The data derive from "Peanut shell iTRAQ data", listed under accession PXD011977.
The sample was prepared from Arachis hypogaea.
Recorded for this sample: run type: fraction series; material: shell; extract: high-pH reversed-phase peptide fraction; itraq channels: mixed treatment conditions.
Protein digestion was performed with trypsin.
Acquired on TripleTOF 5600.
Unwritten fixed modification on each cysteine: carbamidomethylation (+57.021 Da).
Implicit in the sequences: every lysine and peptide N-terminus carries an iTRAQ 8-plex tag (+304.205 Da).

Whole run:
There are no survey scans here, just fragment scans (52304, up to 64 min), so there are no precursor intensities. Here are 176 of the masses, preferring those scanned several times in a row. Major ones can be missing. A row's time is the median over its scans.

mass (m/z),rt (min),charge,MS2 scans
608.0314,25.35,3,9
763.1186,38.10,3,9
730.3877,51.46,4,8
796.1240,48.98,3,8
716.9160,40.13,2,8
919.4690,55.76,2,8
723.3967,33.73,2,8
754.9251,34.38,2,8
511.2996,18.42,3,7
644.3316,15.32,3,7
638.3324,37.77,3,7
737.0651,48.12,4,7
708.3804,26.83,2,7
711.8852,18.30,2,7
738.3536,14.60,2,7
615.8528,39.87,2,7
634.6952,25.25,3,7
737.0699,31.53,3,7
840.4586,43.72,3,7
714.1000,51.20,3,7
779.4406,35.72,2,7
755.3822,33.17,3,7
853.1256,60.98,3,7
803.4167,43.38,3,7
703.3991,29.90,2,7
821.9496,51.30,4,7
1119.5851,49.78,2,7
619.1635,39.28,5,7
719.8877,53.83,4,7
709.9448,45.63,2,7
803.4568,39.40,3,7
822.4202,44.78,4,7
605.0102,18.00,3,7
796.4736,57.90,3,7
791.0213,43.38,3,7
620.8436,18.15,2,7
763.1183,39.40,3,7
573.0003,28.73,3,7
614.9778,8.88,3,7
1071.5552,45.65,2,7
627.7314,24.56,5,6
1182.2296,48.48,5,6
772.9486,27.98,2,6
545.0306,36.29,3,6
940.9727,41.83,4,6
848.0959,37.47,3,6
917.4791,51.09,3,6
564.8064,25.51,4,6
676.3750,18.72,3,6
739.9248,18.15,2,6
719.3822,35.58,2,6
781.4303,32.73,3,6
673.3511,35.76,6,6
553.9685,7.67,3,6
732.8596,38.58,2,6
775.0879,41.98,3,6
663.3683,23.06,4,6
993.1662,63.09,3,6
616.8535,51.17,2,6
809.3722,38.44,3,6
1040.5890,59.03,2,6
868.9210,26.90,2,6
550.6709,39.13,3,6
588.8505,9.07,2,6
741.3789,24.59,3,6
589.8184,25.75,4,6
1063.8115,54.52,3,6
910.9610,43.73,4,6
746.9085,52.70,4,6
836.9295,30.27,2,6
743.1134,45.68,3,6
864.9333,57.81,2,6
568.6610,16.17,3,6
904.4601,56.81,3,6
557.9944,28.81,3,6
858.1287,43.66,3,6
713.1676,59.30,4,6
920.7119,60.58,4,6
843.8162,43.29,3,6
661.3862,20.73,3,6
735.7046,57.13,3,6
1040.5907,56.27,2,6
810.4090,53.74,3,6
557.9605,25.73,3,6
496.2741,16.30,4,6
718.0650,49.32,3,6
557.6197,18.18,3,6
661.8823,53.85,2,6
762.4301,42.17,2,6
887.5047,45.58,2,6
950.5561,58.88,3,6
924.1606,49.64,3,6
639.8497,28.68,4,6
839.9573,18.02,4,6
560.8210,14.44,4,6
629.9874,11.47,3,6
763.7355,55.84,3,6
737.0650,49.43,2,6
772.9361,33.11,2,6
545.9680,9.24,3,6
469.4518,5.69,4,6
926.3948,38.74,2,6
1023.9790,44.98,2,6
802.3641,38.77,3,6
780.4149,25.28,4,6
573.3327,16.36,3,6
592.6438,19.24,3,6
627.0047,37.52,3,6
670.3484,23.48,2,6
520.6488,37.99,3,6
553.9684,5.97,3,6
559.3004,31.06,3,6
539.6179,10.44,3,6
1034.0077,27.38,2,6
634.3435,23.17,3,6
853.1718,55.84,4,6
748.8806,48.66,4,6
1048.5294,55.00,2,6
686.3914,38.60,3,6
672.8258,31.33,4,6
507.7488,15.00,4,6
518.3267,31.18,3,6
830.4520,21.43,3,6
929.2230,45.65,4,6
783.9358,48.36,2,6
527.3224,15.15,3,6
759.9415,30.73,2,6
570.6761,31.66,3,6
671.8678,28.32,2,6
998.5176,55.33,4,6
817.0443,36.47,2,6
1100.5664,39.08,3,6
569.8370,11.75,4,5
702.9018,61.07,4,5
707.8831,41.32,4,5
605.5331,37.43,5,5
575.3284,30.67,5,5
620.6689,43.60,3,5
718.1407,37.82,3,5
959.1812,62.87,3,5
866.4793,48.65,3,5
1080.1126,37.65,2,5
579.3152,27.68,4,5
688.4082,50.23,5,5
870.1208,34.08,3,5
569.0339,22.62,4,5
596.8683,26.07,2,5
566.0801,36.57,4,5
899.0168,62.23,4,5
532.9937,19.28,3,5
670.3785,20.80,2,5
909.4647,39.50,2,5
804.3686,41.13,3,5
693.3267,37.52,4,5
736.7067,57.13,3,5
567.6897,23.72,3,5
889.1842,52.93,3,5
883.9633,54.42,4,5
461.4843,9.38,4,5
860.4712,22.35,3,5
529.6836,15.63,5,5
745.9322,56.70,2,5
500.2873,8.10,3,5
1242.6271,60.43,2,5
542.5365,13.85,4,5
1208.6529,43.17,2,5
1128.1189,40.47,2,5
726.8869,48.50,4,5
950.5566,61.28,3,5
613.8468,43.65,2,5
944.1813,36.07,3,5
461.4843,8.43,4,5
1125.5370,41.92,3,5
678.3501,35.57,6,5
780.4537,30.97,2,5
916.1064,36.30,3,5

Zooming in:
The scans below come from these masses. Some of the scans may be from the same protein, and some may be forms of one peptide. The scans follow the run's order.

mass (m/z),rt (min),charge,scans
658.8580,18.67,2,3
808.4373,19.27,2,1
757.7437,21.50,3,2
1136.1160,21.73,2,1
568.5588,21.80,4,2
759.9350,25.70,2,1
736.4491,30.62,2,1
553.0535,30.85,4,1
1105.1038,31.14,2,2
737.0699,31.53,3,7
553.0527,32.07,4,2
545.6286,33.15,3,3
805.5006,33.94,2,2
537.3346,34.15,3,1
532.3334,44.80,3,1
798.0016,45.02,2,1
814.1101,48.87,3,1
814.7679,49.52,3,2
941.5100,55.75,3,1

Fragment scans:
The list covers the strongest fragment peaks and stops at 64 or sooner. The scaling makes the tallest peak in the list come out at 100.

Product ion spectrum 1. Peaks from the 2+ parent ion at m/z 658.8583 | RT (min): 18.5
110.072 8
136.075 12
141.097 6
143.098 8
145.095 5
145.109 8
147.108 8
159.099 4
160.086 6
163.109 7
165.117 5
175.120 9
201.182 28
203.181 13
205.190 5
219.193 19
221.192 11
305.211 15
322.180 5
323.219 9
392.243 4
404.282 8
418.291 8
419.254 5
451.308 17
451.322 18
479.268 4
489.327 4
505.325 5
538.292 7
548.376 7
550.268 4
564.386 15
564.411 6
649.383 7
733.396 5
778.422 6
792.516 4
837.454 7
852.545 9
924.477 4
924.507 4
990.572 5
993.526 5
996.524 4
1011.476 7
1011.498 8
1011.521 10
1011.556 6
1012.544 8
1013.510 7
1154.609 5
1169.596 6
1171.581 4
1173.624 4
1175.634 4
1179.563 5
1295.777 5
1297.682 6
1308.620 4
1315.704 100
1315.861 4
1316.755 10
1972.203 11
Peak annotations:
ion	m/z
y1	175.120
y4	538.292
y7	837.454
y8	924.477
b1	392.243
b2	479.268
b4	649.383
b5	778.422
p	1315.704
Imm-Y	136.075
tag ion	305.211
Potential peptides:
  SSAVESYLR with an M+1 precursor: 0.65
From: AP-4 complex subunit epsilon (Ahy_Scaffold1g107287, A0A444WV44), if the peptide is right

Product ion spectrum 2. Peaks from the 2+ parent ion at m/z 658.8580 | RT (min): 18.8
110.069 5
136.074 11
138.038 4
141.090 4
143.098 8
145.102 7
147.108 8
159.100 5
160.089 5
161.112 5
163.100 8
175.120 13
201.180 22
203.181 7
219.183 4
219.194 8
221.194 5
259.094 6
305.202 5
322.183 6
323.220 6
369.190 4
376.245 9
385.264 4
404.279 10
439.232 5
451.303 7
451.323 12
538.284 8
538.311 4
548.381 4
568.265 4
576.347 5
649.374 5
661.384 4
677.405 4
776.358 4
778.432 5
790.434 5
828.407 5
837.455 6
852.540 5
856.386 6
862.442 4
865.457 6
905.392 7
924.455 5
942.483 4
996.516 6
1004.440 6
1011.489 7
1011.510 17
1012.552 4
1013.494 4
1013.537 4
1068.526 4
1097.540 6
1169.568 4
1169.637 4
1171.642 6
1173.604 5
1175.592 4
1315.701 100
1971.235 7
Peak annotations:
ion	m/z
y1	175.120
y4	538.311
y7	837.455
b4	649.374
b5	778.432
b6	865.457
Imm-Y	136.074
Potential peptides:
  SSAVESYLR with an M+1 precursor: 0.65
From: AP-4 complex subunit epsilon (Ahy_Scaffold1g107287, A0A444WV44), if the peptide is right

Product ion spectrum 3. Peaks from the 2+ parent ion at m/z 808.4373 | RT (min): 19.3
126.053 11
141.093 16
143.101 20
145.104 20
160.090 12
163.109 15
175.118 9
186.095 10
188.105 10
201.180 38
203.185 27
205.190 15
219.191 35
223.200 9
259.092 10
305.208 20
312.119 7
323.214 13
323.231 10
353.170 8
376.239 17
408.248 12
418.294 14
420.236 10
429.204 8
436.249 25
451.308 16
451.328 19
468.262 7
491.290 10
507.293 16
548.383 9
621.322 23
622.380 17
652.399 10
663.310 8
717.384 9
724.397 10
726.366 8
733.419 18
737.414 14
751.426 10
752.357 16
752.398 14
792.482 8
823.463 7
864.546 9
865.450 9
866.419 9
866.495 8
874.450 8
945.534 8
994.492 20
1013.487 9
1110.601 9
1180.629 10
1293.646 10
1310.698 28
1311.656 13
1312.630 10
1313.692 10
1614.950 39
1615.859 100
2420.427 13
Peak annotations:
ion	m/z
y1	451.308
y4	622.380
y5	751.426
y9	1180.629
b1	436.249
b2	507.293
b3	621.322
b4	752.357
b5	865.450
b6	994.492
y5-H2O	733.419
a1	408.248
p	1615.859
tag ion	305.208
Potential peptides:
  MANMLEGGGK: 0.99
From: Uncharacterized protein (Ahy_A04g017068, A0A445D9V5)

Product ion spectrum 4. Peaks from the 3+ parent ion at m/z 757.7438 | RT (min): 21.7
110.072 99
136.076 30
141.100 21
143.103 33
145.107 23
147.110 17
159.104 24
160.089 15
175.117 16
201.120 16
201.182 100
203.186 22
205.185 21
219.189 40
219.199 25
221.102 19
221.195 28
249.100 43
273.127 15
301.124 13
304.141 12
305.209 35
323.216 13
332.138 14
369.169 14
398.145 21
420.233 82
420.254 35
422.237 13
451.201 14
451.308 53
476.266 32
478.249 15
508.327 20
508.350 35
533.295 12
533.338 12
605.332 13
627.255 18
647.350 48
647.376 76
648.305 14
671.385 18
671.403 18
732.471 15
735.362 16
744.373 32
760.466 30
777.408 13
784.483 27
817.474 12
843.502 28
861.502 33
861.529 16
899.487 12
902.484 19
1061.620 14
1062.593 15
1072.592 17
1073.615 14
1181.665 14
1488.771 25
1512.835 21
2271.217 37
Peak annotations:
ion	m/z
y3	671.403
y4	784.483
y6	1062.593
b1	420.233
b3	647.376
b4	760.466
b5	861.502
b7	1072.592
b8(2+)	605.332
b10(2+)	744.373
b5-H2O	843.502
b10-H2O(2+)	735.362
p	2271.217
PNHYD internal	627.255
Imm-H	110.072
Imm-Y	136.076
Potential peptides:
  DLNLTPNHYDLYGK: 0.99
From: Formate--tetrahydrofolate ligase (Ahy_B09g099514, A0A444XUW9)

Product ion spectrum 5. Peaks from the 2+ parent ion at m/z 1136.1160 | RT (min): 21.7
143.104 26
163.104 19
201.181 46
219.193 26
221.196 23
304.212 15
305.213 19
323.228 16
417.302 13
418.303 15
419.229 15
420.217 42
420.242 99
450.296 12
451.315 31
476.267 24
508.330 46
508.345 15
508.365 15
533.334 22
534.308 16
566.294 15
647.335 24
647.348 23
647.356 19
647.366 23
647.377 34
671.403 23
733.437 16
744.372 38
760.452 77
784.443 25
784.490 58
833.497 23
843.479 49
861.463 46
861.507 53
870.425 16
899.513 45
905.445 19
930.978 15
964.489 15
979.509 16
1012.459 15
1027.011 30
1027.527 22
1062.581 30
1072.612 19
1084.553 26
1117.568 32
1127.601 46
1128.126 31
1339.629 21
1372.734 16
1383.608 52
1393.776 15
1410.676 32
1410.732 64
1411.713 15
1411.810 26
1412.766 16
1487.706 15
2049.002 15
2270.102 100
Same neutral mass as scan 4, in a different charge state and at about the same time. Recurring here: that scan's b3, b4, b5, b7, b10(2+), y3, y4 and y6.
Peak annotations:
ion	m/z
y1	451.315
y2	508.345
y3	671.403
y4	784.490
y5	899.513
y6	1062.581
y9	1410.732
b1	420.242
b3	647.366
b4	760.452
b5	861.507
b7	1072.612
b9	1372.734
b10(2+)	744.372
b5-H2O	843.479
p-NH3(2+)	1127.601
tag ion	305.213
Potential peptides:
  DLNLTPNHYDLYGK: 0.99
From: Formate--tetrahydrofolate ligase (Ahy_B09g099514, A0A444XUW9)

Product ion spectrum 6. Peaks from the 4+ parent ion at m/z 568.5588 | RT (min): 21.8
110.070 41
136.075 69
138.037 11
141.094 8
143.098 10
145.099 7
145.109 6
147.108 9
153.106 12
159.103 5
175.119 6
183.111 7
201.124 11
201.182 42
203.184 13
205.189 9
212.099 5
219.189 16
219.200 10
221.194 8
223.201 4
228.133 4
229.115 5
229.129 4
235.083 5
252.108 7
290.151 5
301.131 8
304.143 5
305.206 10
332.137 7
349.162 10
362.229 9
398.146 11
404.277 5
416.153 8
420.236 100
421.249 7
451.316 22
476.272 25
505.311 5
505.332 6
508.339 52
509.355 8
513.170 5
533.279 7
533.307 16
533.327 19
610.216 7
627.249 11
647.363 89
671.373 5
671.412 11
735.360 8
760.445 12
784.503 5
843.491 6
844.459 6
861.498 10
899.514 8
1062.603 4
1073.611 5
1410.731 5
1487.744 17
Same neutral mass as scan 4, at another charge and at about the same time. The peaks in common include that scan's b1, b3, b5 and y3.
Peak annotations:
ion	m/z
y1	451.316
y2	508.339
y3	671.412
y5	899.514
y9	1410.731
b1	420.236
b2	533.327
b3	647.363
b4	760.445
b5	861.498
b10	1487.744
b5-H2O	843.491
b5-NH3	844.459
b10-H2O(2+)	735.360
a2	505.332
LN internal	228.133
NH internal	252.108
HY internal	301.131
PNH internal	349.162
HYD internal	416.153
PNHYD internal	627.249
Imm-H	110.070
Imm-Y	136.075
Potential peptides:
  DLNLTPNHYDLYGK: 0.99
From: Formate--tetrahydrofolate ligase (Ahy_B09g099514, A0A444XUW9)

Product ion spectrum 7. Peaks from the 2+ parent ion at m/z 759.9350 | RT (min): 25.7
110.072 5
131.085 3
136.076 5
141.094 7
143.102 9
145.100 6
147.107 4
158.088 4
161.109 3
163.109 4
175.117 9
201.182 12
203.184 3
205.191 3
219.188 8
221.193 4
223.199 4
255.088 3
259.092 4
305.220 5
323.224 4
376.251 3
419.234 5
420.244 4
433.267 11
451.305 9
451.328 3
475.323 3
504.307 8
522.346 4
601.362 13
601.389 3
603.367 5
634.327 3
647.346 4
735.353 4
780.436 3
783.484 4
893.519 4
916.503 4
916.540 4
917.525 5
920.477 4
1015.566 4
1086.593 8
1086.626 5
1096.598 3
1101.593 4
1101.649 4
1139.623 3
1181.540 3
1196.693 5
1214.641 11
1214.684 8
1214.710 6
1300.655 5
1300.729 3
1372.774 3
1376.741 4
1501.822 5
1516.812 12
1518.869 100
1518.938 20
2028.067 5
Peak annotations:
ion	m/z
y1	175.117
y5	601.362
y8	916.503
y9	1015.566
y10	1086.626
b1	433.267
b2	504.307
b3	603.367
y1-NH3	158.088
b9-NH3	1214.641
p	1518.869
Potential peptides:
  QAVSLDEALLR: 0.99
From: Uncharacterized protein (Ahy_A04g017068, A0A445D9V5)

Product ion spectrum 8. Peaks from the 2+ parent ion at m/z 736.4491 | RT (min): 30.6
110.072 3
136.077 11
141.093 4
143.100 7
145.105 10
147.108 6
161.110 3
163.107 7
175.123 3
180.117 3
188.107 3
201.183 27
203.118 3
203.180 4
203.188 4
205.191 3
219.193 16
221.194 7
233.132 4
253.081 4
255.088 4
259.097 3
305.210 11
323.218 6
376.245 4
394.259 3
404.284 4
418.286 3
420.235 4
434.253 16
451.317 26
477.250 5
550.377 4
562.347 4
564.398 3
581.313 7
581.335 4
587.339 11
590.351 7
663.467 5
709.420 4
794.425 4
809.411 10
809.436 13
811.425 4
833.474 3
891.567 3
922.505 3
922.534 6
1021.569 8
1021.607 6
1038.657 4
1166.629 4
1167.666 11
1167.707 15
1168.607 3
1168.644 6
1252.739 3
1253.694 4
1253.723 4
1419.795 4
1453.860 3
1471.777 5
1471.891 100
Peak annotations:
ion	m/z
y1	451.317
y2	550.377
y3	663.467
y5	891.567
y6	1038.657
b1	434.253
b2	581.313
b4	809.436
b5	922.505
b6	1021.569
y6-NH3	1021.607
p	1471.891
tag ion	305.210
Potential peptides:
  EFLDLVK: 0.95
From: AP-4 complex subunit epsilon (Ahy_Scaffold1g107287, A0A444WV44)

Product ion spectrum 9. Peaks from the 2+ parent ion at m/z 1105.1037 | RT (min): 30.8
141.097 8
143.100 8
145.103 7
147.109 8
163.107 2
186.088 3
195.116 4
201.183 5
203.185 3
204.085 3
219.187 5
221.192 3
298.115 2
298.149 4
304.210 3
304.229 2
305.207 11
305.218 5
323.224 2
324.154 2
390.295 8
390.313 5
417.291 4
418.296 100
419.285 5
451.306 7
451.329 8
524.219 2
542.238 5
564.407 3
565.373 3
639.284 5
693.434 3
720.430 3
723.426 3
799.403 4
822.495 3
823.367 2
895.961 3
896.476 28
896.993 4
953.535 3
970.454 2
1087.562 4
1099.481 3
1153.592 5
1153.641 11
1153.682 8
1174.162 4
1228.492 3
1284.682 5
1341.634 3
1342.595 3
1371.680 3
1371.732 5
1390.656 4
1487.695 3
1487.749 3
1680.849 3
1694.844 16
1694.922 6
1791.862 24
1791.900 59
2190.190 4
Peak annotations:
ion	m/z
y2	564.407
y3	693.434
y4	822.495
y8	1284.682
y9	1371.732
y11(2+)	799.403
y12	1694.844
y13	1791.900
y13(2+)	896.476
b1	418.296
b8	1153.641
a1	390.295
PPE internal	324.154
PPPESM internal	639.284
Potential peptides:
  IPPPESMPSFEEIK: 0.99
From: Uncharacterized protein (Ahy_A04g017068, A0A445D9V5)

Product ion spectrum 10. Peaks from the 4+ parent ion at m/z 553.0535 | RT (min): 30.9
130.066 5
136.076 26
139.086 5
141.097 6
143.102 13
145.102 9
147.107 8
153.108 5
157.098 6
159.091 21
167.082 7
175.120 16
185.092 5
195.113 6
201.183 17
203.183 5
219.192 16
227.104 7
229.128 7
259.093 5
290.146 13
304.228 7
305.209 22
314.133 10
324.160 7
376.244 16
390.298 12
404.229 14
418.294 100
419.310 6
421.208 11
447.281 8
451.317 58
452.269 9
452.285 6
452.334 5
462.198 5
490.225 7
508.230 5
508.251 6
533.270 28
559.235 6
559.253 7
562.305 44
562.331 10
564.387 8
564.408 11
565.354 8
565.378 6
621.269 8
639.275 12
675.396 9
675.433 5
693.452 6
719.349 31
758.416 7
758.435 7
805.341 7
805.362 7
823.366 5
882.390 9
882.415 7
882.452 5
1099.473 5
Peak annotations:
ion	m/z
y1	451.317
y2	564.408
y3	693.452
b1	418.294
y3-H2O	675.433
a1	390.298
PES internal	314.133
PPPE internal	421.208
Potential peptides:
  IPPPESMPSFEEIK: 0.90
From: Uncharacterized protein (Ahy_A04g017068, A0A445D9V5)
Probably mixed in: AADLTYWESAAR/3 at m/z 553.28, with y1 175.120, y5 533.270, b4 675.396, y6 719.349, y7 882.415

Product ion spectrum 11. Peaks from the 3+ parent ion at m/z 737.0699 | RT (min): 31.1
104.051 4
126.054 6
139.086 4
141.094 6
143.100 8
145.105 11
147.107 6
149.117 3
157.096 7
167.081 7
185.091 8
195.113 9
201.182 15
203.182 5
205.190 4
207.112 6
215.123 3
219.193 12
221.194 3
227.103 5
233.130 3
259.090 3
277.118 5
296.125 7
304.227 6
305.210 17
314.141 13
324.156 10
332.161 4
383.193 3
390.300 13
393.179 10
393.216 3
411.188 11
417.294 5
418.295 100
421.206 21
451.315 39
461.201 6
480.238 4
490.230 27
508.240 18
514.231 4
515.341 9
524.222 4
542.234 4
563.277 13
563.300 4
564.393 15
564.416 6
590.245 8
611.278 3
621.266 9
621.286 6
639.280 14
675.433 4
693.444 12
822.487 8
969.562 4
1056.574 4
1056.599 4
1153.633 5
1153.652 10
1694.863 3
Same neutral mass as scan 10, at another charge and at about the same time. The peaks in common include scan 10's b1, y1 and y3.
Peak annotations:
ion	m/z
y1	451.315
y2	564.393
y3	693.444
y4	822.487
y5	969.562
y6	1056.599
y12	1694.863
b1	418.295
b2	515.341
b7	1056.574
b8	1153.633
y3-H2O	675.433
a1	390.300
PPE internal	324.156
PSF internal	332.161
PPES internal	411.188
PPPE internal	421.206
PSFE internal	461.201
PPPES internal	508.240
PSFEE internal	590.245
PPPESM internal	639.280
Imm-M	104.051
tag ion	305.210
Potential peptides:
  IPPPESMPSFEEIK: 0.99
From: Uncharacterized protein (Ahy_A04g017068, A0A445D9V5)

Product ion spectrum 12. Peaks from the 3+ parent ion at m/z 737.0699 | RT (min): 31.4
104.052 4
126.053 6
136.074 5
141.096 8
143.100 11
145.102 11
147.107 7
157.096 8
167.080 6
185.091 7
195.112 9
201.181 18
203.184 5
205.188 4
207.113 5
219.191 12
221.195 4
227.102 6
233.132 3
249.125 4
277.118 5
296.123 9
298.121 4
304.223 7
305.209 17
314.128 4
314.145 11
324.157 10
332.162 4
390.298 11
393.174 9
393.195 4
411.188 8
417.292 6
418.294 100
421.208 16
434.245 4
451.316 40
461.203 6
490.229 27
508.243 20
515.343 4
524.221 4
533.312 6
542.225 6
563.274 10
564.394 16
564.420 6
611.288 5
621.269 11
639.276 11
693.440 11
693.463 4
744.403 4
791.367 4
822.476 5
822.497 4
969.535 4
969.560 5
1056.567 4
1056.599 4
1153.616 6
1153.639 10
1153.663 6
The same precursor as scan 11 and at about the same time. The peaks in common include scan 11's b7, b8, y1, y2, y3, y4, y5 and y6.
Peak annotations:
ion	m/z
y1	451.316
y2	564.394
y3	693.440
y4	822.497
y5	969.560
y6	1056.599
y7	1153.639
b1	418.294
b2	515.343
b7	1056.567
b8	1153.616
a1	390.298
PPE internal	324.157
PPES internal	411.188
PPPE internal	421.208
PSFE internal	461.203
PPESM internal	542.225
PPPESM internal	639.276
Imm-M	104.052
Potential peptides:
  IPPPESMPSFEEIK: 0.98
From: Uncharacterized protein (Ahy_A04g017068, A0A445D9V5)

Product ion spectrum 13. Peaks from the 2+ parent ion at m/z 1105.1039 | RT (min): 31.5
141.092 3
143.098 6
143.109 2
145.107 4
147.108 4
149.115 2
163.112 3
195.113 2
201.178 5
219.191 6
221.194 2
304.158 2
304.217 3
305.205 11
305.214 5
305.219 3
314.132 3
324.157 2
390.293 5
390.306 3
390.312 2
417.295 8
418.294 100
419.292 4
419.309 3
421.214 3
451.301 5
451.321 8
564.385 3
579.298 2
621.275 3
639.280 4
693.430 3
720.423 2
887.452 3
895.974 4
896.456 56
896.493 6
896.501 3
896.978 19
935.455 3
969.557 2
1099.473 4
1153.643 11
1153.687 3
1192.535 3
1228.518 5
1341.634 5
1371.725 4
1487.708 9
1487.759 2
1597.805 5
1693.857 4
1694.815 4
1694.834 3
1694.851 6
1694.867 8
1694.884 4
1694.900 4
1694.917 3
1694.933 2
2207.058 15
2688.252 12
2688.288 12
Same precursor as scan 9. Shared peaks include scan 9's b1, b8, y9, y12 and y13(2+).
Peak annotations:
ion	m/z
y1	451.321
y5	969.557
y9	1371.725
y11	1597.805
y12	1694.867
y13(2+)	896.456
b1	418.294
b8	1153.643
y13-H2O(2+)	887.452
a1	390.306
PP internal	195.113
PPE internal	324.157
PPPESM internal	639.280
tag ion	305.214
Potential peptides:
  IPPPESMPSFEEIK: 0.99
From: Uncharacterized protein (Ahy_A04g017068, A0A445D9V5)

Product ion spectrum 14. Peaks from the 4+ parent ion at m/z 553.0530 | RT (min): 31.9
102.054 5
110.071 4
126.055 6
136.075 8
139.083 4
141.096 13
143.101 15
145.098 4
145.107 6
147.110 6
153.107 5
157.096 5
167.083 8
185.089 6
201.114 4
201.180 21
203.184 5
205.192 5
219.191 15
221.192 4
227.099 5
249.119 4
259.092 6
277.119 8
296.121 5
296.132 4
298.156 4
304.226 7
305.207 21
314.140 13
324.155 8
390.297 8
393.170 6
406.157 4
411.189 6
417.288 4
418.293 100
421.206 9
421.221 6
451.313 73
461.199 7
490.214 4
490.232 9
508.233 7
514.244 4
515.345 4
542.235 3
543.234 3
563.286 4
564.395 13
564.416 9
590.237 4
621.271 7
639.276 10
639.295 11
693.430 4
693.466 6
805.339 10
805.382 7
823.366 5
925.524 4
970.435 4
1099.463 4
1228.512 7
Same precursor as scan 10. Recurring here: that scan's b1, y1 and y2.
Peak annotations:
ion	m/z
y1	451.313
y2	564.395
y3	693.430
b1	418.293
b2	515.345
b6	925.524
a1	390.297
FEE internal	406.157
PPPE internal	421.206
PSFE internal	461.199
PPPES internal	508.233
PSFEE internal	590.237
PPPESM internal	639.276
Imm-E	102.054
tag ion	305.207
Potential peptides:
  IPPPESMPSFEEIK: 0.90
From: Uncharacterized protein (Ahy_A04g017068, A0A445D9V5)

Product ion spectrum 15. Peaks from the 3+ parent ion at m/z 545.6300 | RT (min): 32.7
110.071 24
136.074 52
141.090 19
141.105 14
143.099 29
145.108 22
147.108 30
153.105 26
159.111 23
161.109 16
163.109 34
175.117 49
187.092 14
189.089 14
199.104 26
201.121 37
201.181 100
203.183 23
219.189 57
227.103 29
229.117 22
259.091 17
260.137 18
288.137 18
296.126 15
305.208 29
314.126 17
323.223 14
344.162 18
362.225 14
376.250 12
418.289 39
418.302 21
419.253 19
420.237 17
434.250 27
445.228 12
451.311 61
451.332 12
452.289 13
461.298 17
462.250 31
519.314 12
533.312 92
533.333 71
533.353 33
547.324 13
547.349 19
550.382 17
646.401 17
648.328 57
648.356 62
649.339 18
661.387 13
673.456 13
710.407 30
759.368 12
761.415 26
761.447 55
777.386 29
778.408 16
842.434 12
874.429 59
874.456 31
Peak annotations:
ion	m/z
y1	175.117
y3	462.250
y5	648.356
y6	777.386
y7	874.429
b1	418.302
b2	533.333
b3	646.401
b4	761.447
y3-NH3	445.228
y6-H2O	759.368
Potential peptides:
  LDIDPESVTWR: 0.99
From: Formate--tetrahydrofolate ligase (Ahy_B09g099514, A0A444XUW9)

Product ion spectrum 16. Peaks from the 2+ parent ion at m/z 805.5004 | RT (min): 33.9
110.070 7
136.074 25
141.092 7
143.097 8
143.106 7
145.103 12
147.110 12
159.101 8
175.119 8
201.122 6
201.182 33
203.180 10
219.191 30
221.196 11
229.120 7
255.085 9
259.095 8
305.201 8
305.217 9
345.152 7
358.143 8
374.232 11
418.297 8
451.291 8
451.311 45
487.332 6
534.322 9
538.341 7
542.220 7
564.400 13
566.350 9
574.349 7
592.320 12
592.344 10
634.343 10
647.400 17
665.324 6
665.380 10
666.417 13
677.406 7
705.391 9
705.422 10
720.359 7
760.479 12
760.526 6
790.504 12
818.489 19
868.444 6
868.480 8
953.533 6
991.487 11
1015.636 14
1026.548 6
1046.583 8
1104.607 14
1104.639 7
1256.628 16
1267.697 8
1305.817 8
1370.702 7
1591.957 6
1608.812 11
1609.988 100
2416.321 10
Peak annotations:
ion	m/z
y1	451.311
y2	564.400
b3	592.320
b4	705.422
b5	818.489
b7	1046.583
a4	677.406
p	1609.988
Potential peptides:
  SAELLLDLK: 0.90
From: 2-carboxy-D-arabinitol-1-phosphatase (Ahy_A03g016999, A0A445E4X6)

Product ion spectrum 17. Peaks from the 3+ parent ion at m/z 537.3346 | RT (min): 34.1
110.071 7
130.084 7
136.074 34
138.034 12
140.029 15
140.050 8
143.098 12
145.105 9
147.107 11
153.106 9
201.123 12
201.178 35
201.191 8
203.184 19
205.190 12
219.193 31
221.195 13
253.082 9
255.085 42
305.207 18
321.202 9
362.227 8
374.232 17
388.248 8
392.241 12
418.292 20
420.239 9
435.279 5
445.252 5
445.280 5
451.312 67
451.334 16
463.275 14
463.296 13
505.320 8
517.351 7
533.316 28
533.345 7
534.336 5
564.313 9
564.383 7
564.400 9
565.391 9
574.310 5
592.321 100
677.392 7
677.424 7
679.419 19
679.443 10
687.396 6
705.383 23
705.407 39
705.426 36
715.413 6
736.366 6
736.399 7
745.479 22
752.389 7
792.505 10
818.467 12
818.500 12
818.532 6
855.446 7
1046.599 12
The same neutral mass as scan 16, in a different charge state and at about the same time. Shared peaks include scan 16's b3, b4, b5, b7, y1 and y2.
Peak annotations:
ion	m/z
y1	451.312
y2	564.400
y3	679.419
y4	792.505
b1	392.241
b2	463.275
b3	592.321
b4	705.407
b5	818.500
b7	1046.599
y4-NH3(2+)	388.248
b3-H2O	574.310
b4-H2O	687.396
a2	435.279
Potential peptides:
  SAELLLDLK: 0.99
From: 2-carboxy-D-arabinitol-1-phosphatase (Ahy_A03g016999, A0A445E4X6)

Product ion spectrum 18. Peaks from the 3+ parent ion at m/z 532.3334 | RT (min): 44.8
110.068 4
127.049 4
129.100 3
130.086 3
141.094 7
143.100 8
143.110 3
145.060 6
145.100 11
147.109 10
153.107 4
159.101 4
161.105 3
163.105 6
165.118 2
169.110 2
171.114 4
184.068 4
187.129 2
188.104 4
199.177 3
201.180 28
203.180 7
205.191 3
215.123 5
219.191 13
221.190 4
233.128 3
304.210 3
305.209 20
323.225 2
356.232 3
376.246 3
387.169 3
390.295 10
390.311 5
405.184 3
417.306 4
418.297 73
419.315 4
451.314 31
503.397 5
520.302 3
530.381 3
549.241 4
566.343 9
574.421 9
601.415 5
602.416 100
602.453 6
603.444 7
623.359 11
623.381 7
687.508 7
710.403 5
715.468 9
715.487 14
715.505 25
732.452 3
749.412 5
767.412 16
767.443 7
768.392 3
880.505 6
Peak annotations:
ion	m/z
y1	451.314
y2	566.343
y3	623.359
y4	710.403
y5	767.412
y6	880.505
b1	418.297
b3	602.416
b4	715.505
y5-H2O	749.412
a1	390.295
a3	574.421
a4	687.508
GS-H2O internal	127.049
GS internal	145.060
LG internal	171.114
tag ion	305.209
Potential peptides:
  ILALLGSGDK: 0.99
From: AP-4 complex subunit epsilon (Ahy_Scaffold1g107287, A0A444WV44)

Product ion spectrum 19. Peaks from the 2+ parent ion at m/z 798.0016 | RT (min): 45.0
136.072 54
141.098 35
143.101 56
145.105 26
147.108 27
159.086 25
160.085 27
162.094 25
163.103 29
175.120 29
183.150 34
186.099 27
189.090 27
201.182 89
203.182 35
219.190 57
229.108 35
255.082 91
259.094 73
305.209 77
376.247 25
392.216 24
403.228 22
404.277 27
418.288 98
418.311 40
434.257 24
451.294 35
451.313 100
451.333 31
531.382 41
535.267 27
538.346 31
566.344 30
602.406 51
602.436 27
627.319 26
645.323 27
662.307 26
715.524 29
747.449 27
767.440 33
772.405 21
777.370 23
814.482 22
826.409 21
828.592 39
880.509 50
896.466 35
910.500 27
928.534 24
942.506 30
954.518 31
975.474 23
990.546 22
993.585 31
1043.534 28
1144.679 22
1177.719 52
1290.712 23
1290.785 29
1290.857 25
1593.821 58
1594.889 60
Same neutral mass as scan 18, in a different charge state and at about the same time. Shared peaks include that scan's b3, y1, y2 and y6.
Peak annotations:
ion	m/z
y1	451.313
y2	566.344
y6	880.509
y7	993.585
y9	1177.719
b2	531.382
b3	602.406
b5	828.592
b9	1144.679
Potential peptides:
  ILALLGSGDK: 0.99
From: AP-4 complex subunit epsilon (Ahy_Scaffold1g107287, A0A444WV44)

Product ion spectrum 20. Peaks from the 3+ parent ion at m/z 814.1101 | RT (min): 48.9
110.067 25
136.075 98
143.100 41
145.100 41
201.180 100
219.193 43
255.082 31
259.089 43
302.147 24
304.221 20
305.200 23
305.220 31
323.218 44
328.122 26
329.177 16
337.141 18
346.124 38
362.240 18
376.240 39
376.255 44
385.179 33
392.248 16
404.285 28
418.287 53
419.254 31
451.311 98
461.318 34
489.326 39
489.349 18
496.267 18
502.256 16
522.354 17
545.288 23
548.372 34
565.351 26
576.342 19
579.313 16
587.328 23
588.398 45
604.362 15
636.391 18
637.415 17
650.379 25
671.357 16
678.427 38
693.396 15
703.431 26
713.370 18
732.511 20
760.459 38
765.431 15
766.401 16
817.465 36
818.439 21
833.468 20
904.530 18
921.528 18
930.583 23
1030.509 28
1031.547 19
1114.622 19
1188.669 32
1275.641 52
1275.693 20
Peak annotations:
ion	m/z
y1	451.311
y2	565.351
y5	921.528
b1	376.255
b2	489.326
b3	588.398
b4	703.431
b5	760.459
b6	817.465
b10	1275.693
TED internal	346.124
Potential peptides:
  ALVDGGITEDIMNELNK: 0.99
From: beta-ketoacyl-[acyl-carrier-protein] synthase I (Ahy_B03g065244, A0A445A186)

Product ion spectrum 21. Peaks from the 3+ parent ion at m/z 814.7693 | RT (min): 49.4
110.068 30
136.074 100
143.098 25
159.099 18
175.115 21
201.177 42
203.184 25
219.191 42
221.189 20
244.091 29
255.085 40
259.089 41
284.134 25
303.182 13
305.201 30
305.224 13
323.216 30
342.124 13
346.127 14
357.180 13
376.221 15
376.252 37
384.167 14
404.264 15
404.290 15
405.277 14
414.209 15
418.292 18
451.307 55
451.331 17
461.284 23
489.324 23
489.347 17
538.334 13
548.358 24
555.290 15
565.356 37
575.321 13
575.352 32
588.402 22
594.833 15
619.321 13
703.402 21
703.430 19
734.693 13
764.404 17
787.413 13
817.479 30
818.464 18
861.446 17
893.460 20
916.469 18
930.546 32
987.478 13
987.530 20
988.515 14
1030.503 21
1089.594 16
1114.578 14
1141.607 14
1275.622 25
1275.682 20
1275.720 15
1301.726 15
Peak annotations:
ion	m/z
y2	565.356
b1	376.252
b2	489.324
b3	588.402
b4	703.430
b6	817.479
b7	930.546
b10	1275.682
y7-NH3(2+)	575.321
y13-NH3(2+)	861.446
Potential peptides:
  ALVDGGITEDIMN[Deamidated]ELNK with an M+1 precursor: 0.75
  ALVDGGITEDIMNELNK with an M+2 precursor: 0.10
From: beta-ketoacyl-[acyl-carrier-protein] synthase I (Ahy_B03g065244, A0A445A186)

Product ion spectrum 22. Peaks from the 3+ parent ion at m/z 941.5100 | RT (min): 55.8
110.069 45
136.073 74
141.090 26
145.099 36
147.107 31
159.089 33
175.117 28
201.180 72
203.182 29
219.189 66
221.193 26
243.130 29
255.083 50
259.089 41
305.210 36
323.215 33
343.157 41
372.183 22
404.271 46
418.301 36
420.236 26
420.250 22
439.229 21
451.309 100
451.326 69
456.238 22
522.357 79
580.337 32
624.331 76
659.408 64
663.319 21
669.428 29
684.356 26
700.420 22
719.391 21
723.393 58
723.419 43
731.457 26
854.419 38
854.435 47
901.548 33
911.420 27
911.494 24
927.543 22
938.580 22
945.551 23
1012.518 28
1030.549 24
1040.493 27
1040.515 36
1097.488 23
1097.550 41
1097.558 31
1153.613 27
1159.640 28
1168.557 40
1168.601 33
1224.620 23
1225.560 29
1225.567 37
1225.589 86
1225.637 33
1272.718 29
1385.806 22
Peak annotations:
ion	m/z
y1	451.326
y2	522.357
y3	659.408
y5	901.548
y7	1159.640
y8	1272.718
y9	1385.806
b1	420.236
b3	624.331
b4	723.393
b5	854.435
b7	1040.493
b9	1168.557
b10	1225.589
Imm-H	110.069
Potential peptides:
  DGFVMGEGAGVLLLEELEHAK: 0.99
From: beta-ketoacyl-[acyl-carrier-protein] synthase I (Ahy_B03g065244, A0A445A186)

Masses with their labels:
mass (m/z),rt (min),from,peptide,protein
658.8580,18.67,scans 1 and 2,SSAVESYLR with an M+1 precursor (uncertain),"AP-4 complex subunit epsilon (A0A444WV44), if the peptide is right"
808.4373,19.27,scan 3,MANMLEGGGK,Uncharacterized protein (A0A445D9V5)
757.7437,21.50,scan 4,DLNLTPNHYDLYGK,Formate--tetrahydrofolate ligase (A0A444XUW9)
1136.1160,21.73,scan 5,DLNLTPNHYDLYGK,Formate--tetrahydrofolate ligase (A0A444XUW9)
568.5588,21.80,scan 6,DLNLTPNHYDLYGK,Formate--tetrahydrofolate ligase (A0A444XUW9)
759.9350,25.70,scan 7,QAVSLDEALLR,Uncharacterized protein (A0A445D9V5)
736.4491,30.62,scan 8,EFLDLVK,AP-4 complex subunit epsilon (A0A444WV44)
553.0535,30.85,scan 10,IPPPESMPSFEEIK,Uncharacterized protein (A0A445D9V5)
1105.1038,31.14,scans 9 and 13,IPPPESMPSFEEIK,Uncharacterized protein (A0A445D9V5)
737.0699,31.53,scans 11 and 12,IPPPESMPSFEEIK,Uncharacterized protein (A0A445D9V5)
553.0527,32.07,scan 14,IPPPESMPSFEEIK,Uncharacterized protein (A0A445D9V5)
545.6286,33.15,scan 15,LDIDPESVTWR,Formate--tetrahydrofolate ligase (A0A444XUW9)
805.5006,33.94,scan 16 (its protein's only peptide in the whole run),SAELLLDLK,2-carboxy-D-arabinitol-1-phosphatase (A0A445E4X6) (rests on one peptide)
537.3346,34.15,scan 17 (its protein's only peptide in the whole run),SAELLLDLK,2-carboxy-D-arabinitol-1-phosphatase (A0A445E4X6) (rests on one peptide)
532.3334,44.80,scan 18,ILALLGSGDK,AP-4 complex subunit epsilon (A0A444WV44)
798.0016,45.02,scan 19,ILALLGSGDK,AP-4 complex subunit epsilon (A0A444WV44)
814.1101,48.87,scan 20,ALVDGGITEDIMNELNK,beta-ketoacyl-[acyl-carrier-protein] synthase I (A0A445A186)
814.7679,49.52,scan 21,ALVDGGITEDIMN[Deamidated]ELNK with an M+1 precursor (uncertain),beta-ketoacyl-[acyl-carrier-protein] synthase I (A0A445A186)
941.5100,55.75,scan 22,DGFVMGEGAGVLLLEELEHAK,beta-ketoacyl-[acyl-carrier-protein] synthase I (A0A445A186)

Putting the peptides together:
- Scans 3, 7, 9, 10, 11, 12, 13 and 14: 3 peptides of Uncharacterized protein (Ahy_A04g017068, A0A445D9V5). These scans cover residues 245-255, 291-300 and 343-356 of its 446 residues.
- Scans 4, 5, 6 and 15: 2 peptides of Formate--tetrahydrofolate ligase (Ahy_B09g099514, A0A444XUW9). These scans cover residues 37-50 and 222-232 of its 636 residues.
- Scans 8, 18 and 19: 2 peptides of AP-4 complex subunit epsilon (Ahy_Scaffold1g107287, A0A444WV44). These scans cover residues 24-30 and 269-278 of its 973 residues. Scans 1 and 2 may belong here too.
- Scans 20, 21 and 22: 2 peptides of beta-ketoacyl-[acyl-carrier-protein] synthase I (Ahy_B03g065244, A0A445A186). These scans cover residues 176-192 and 321-341 of its 506 residues.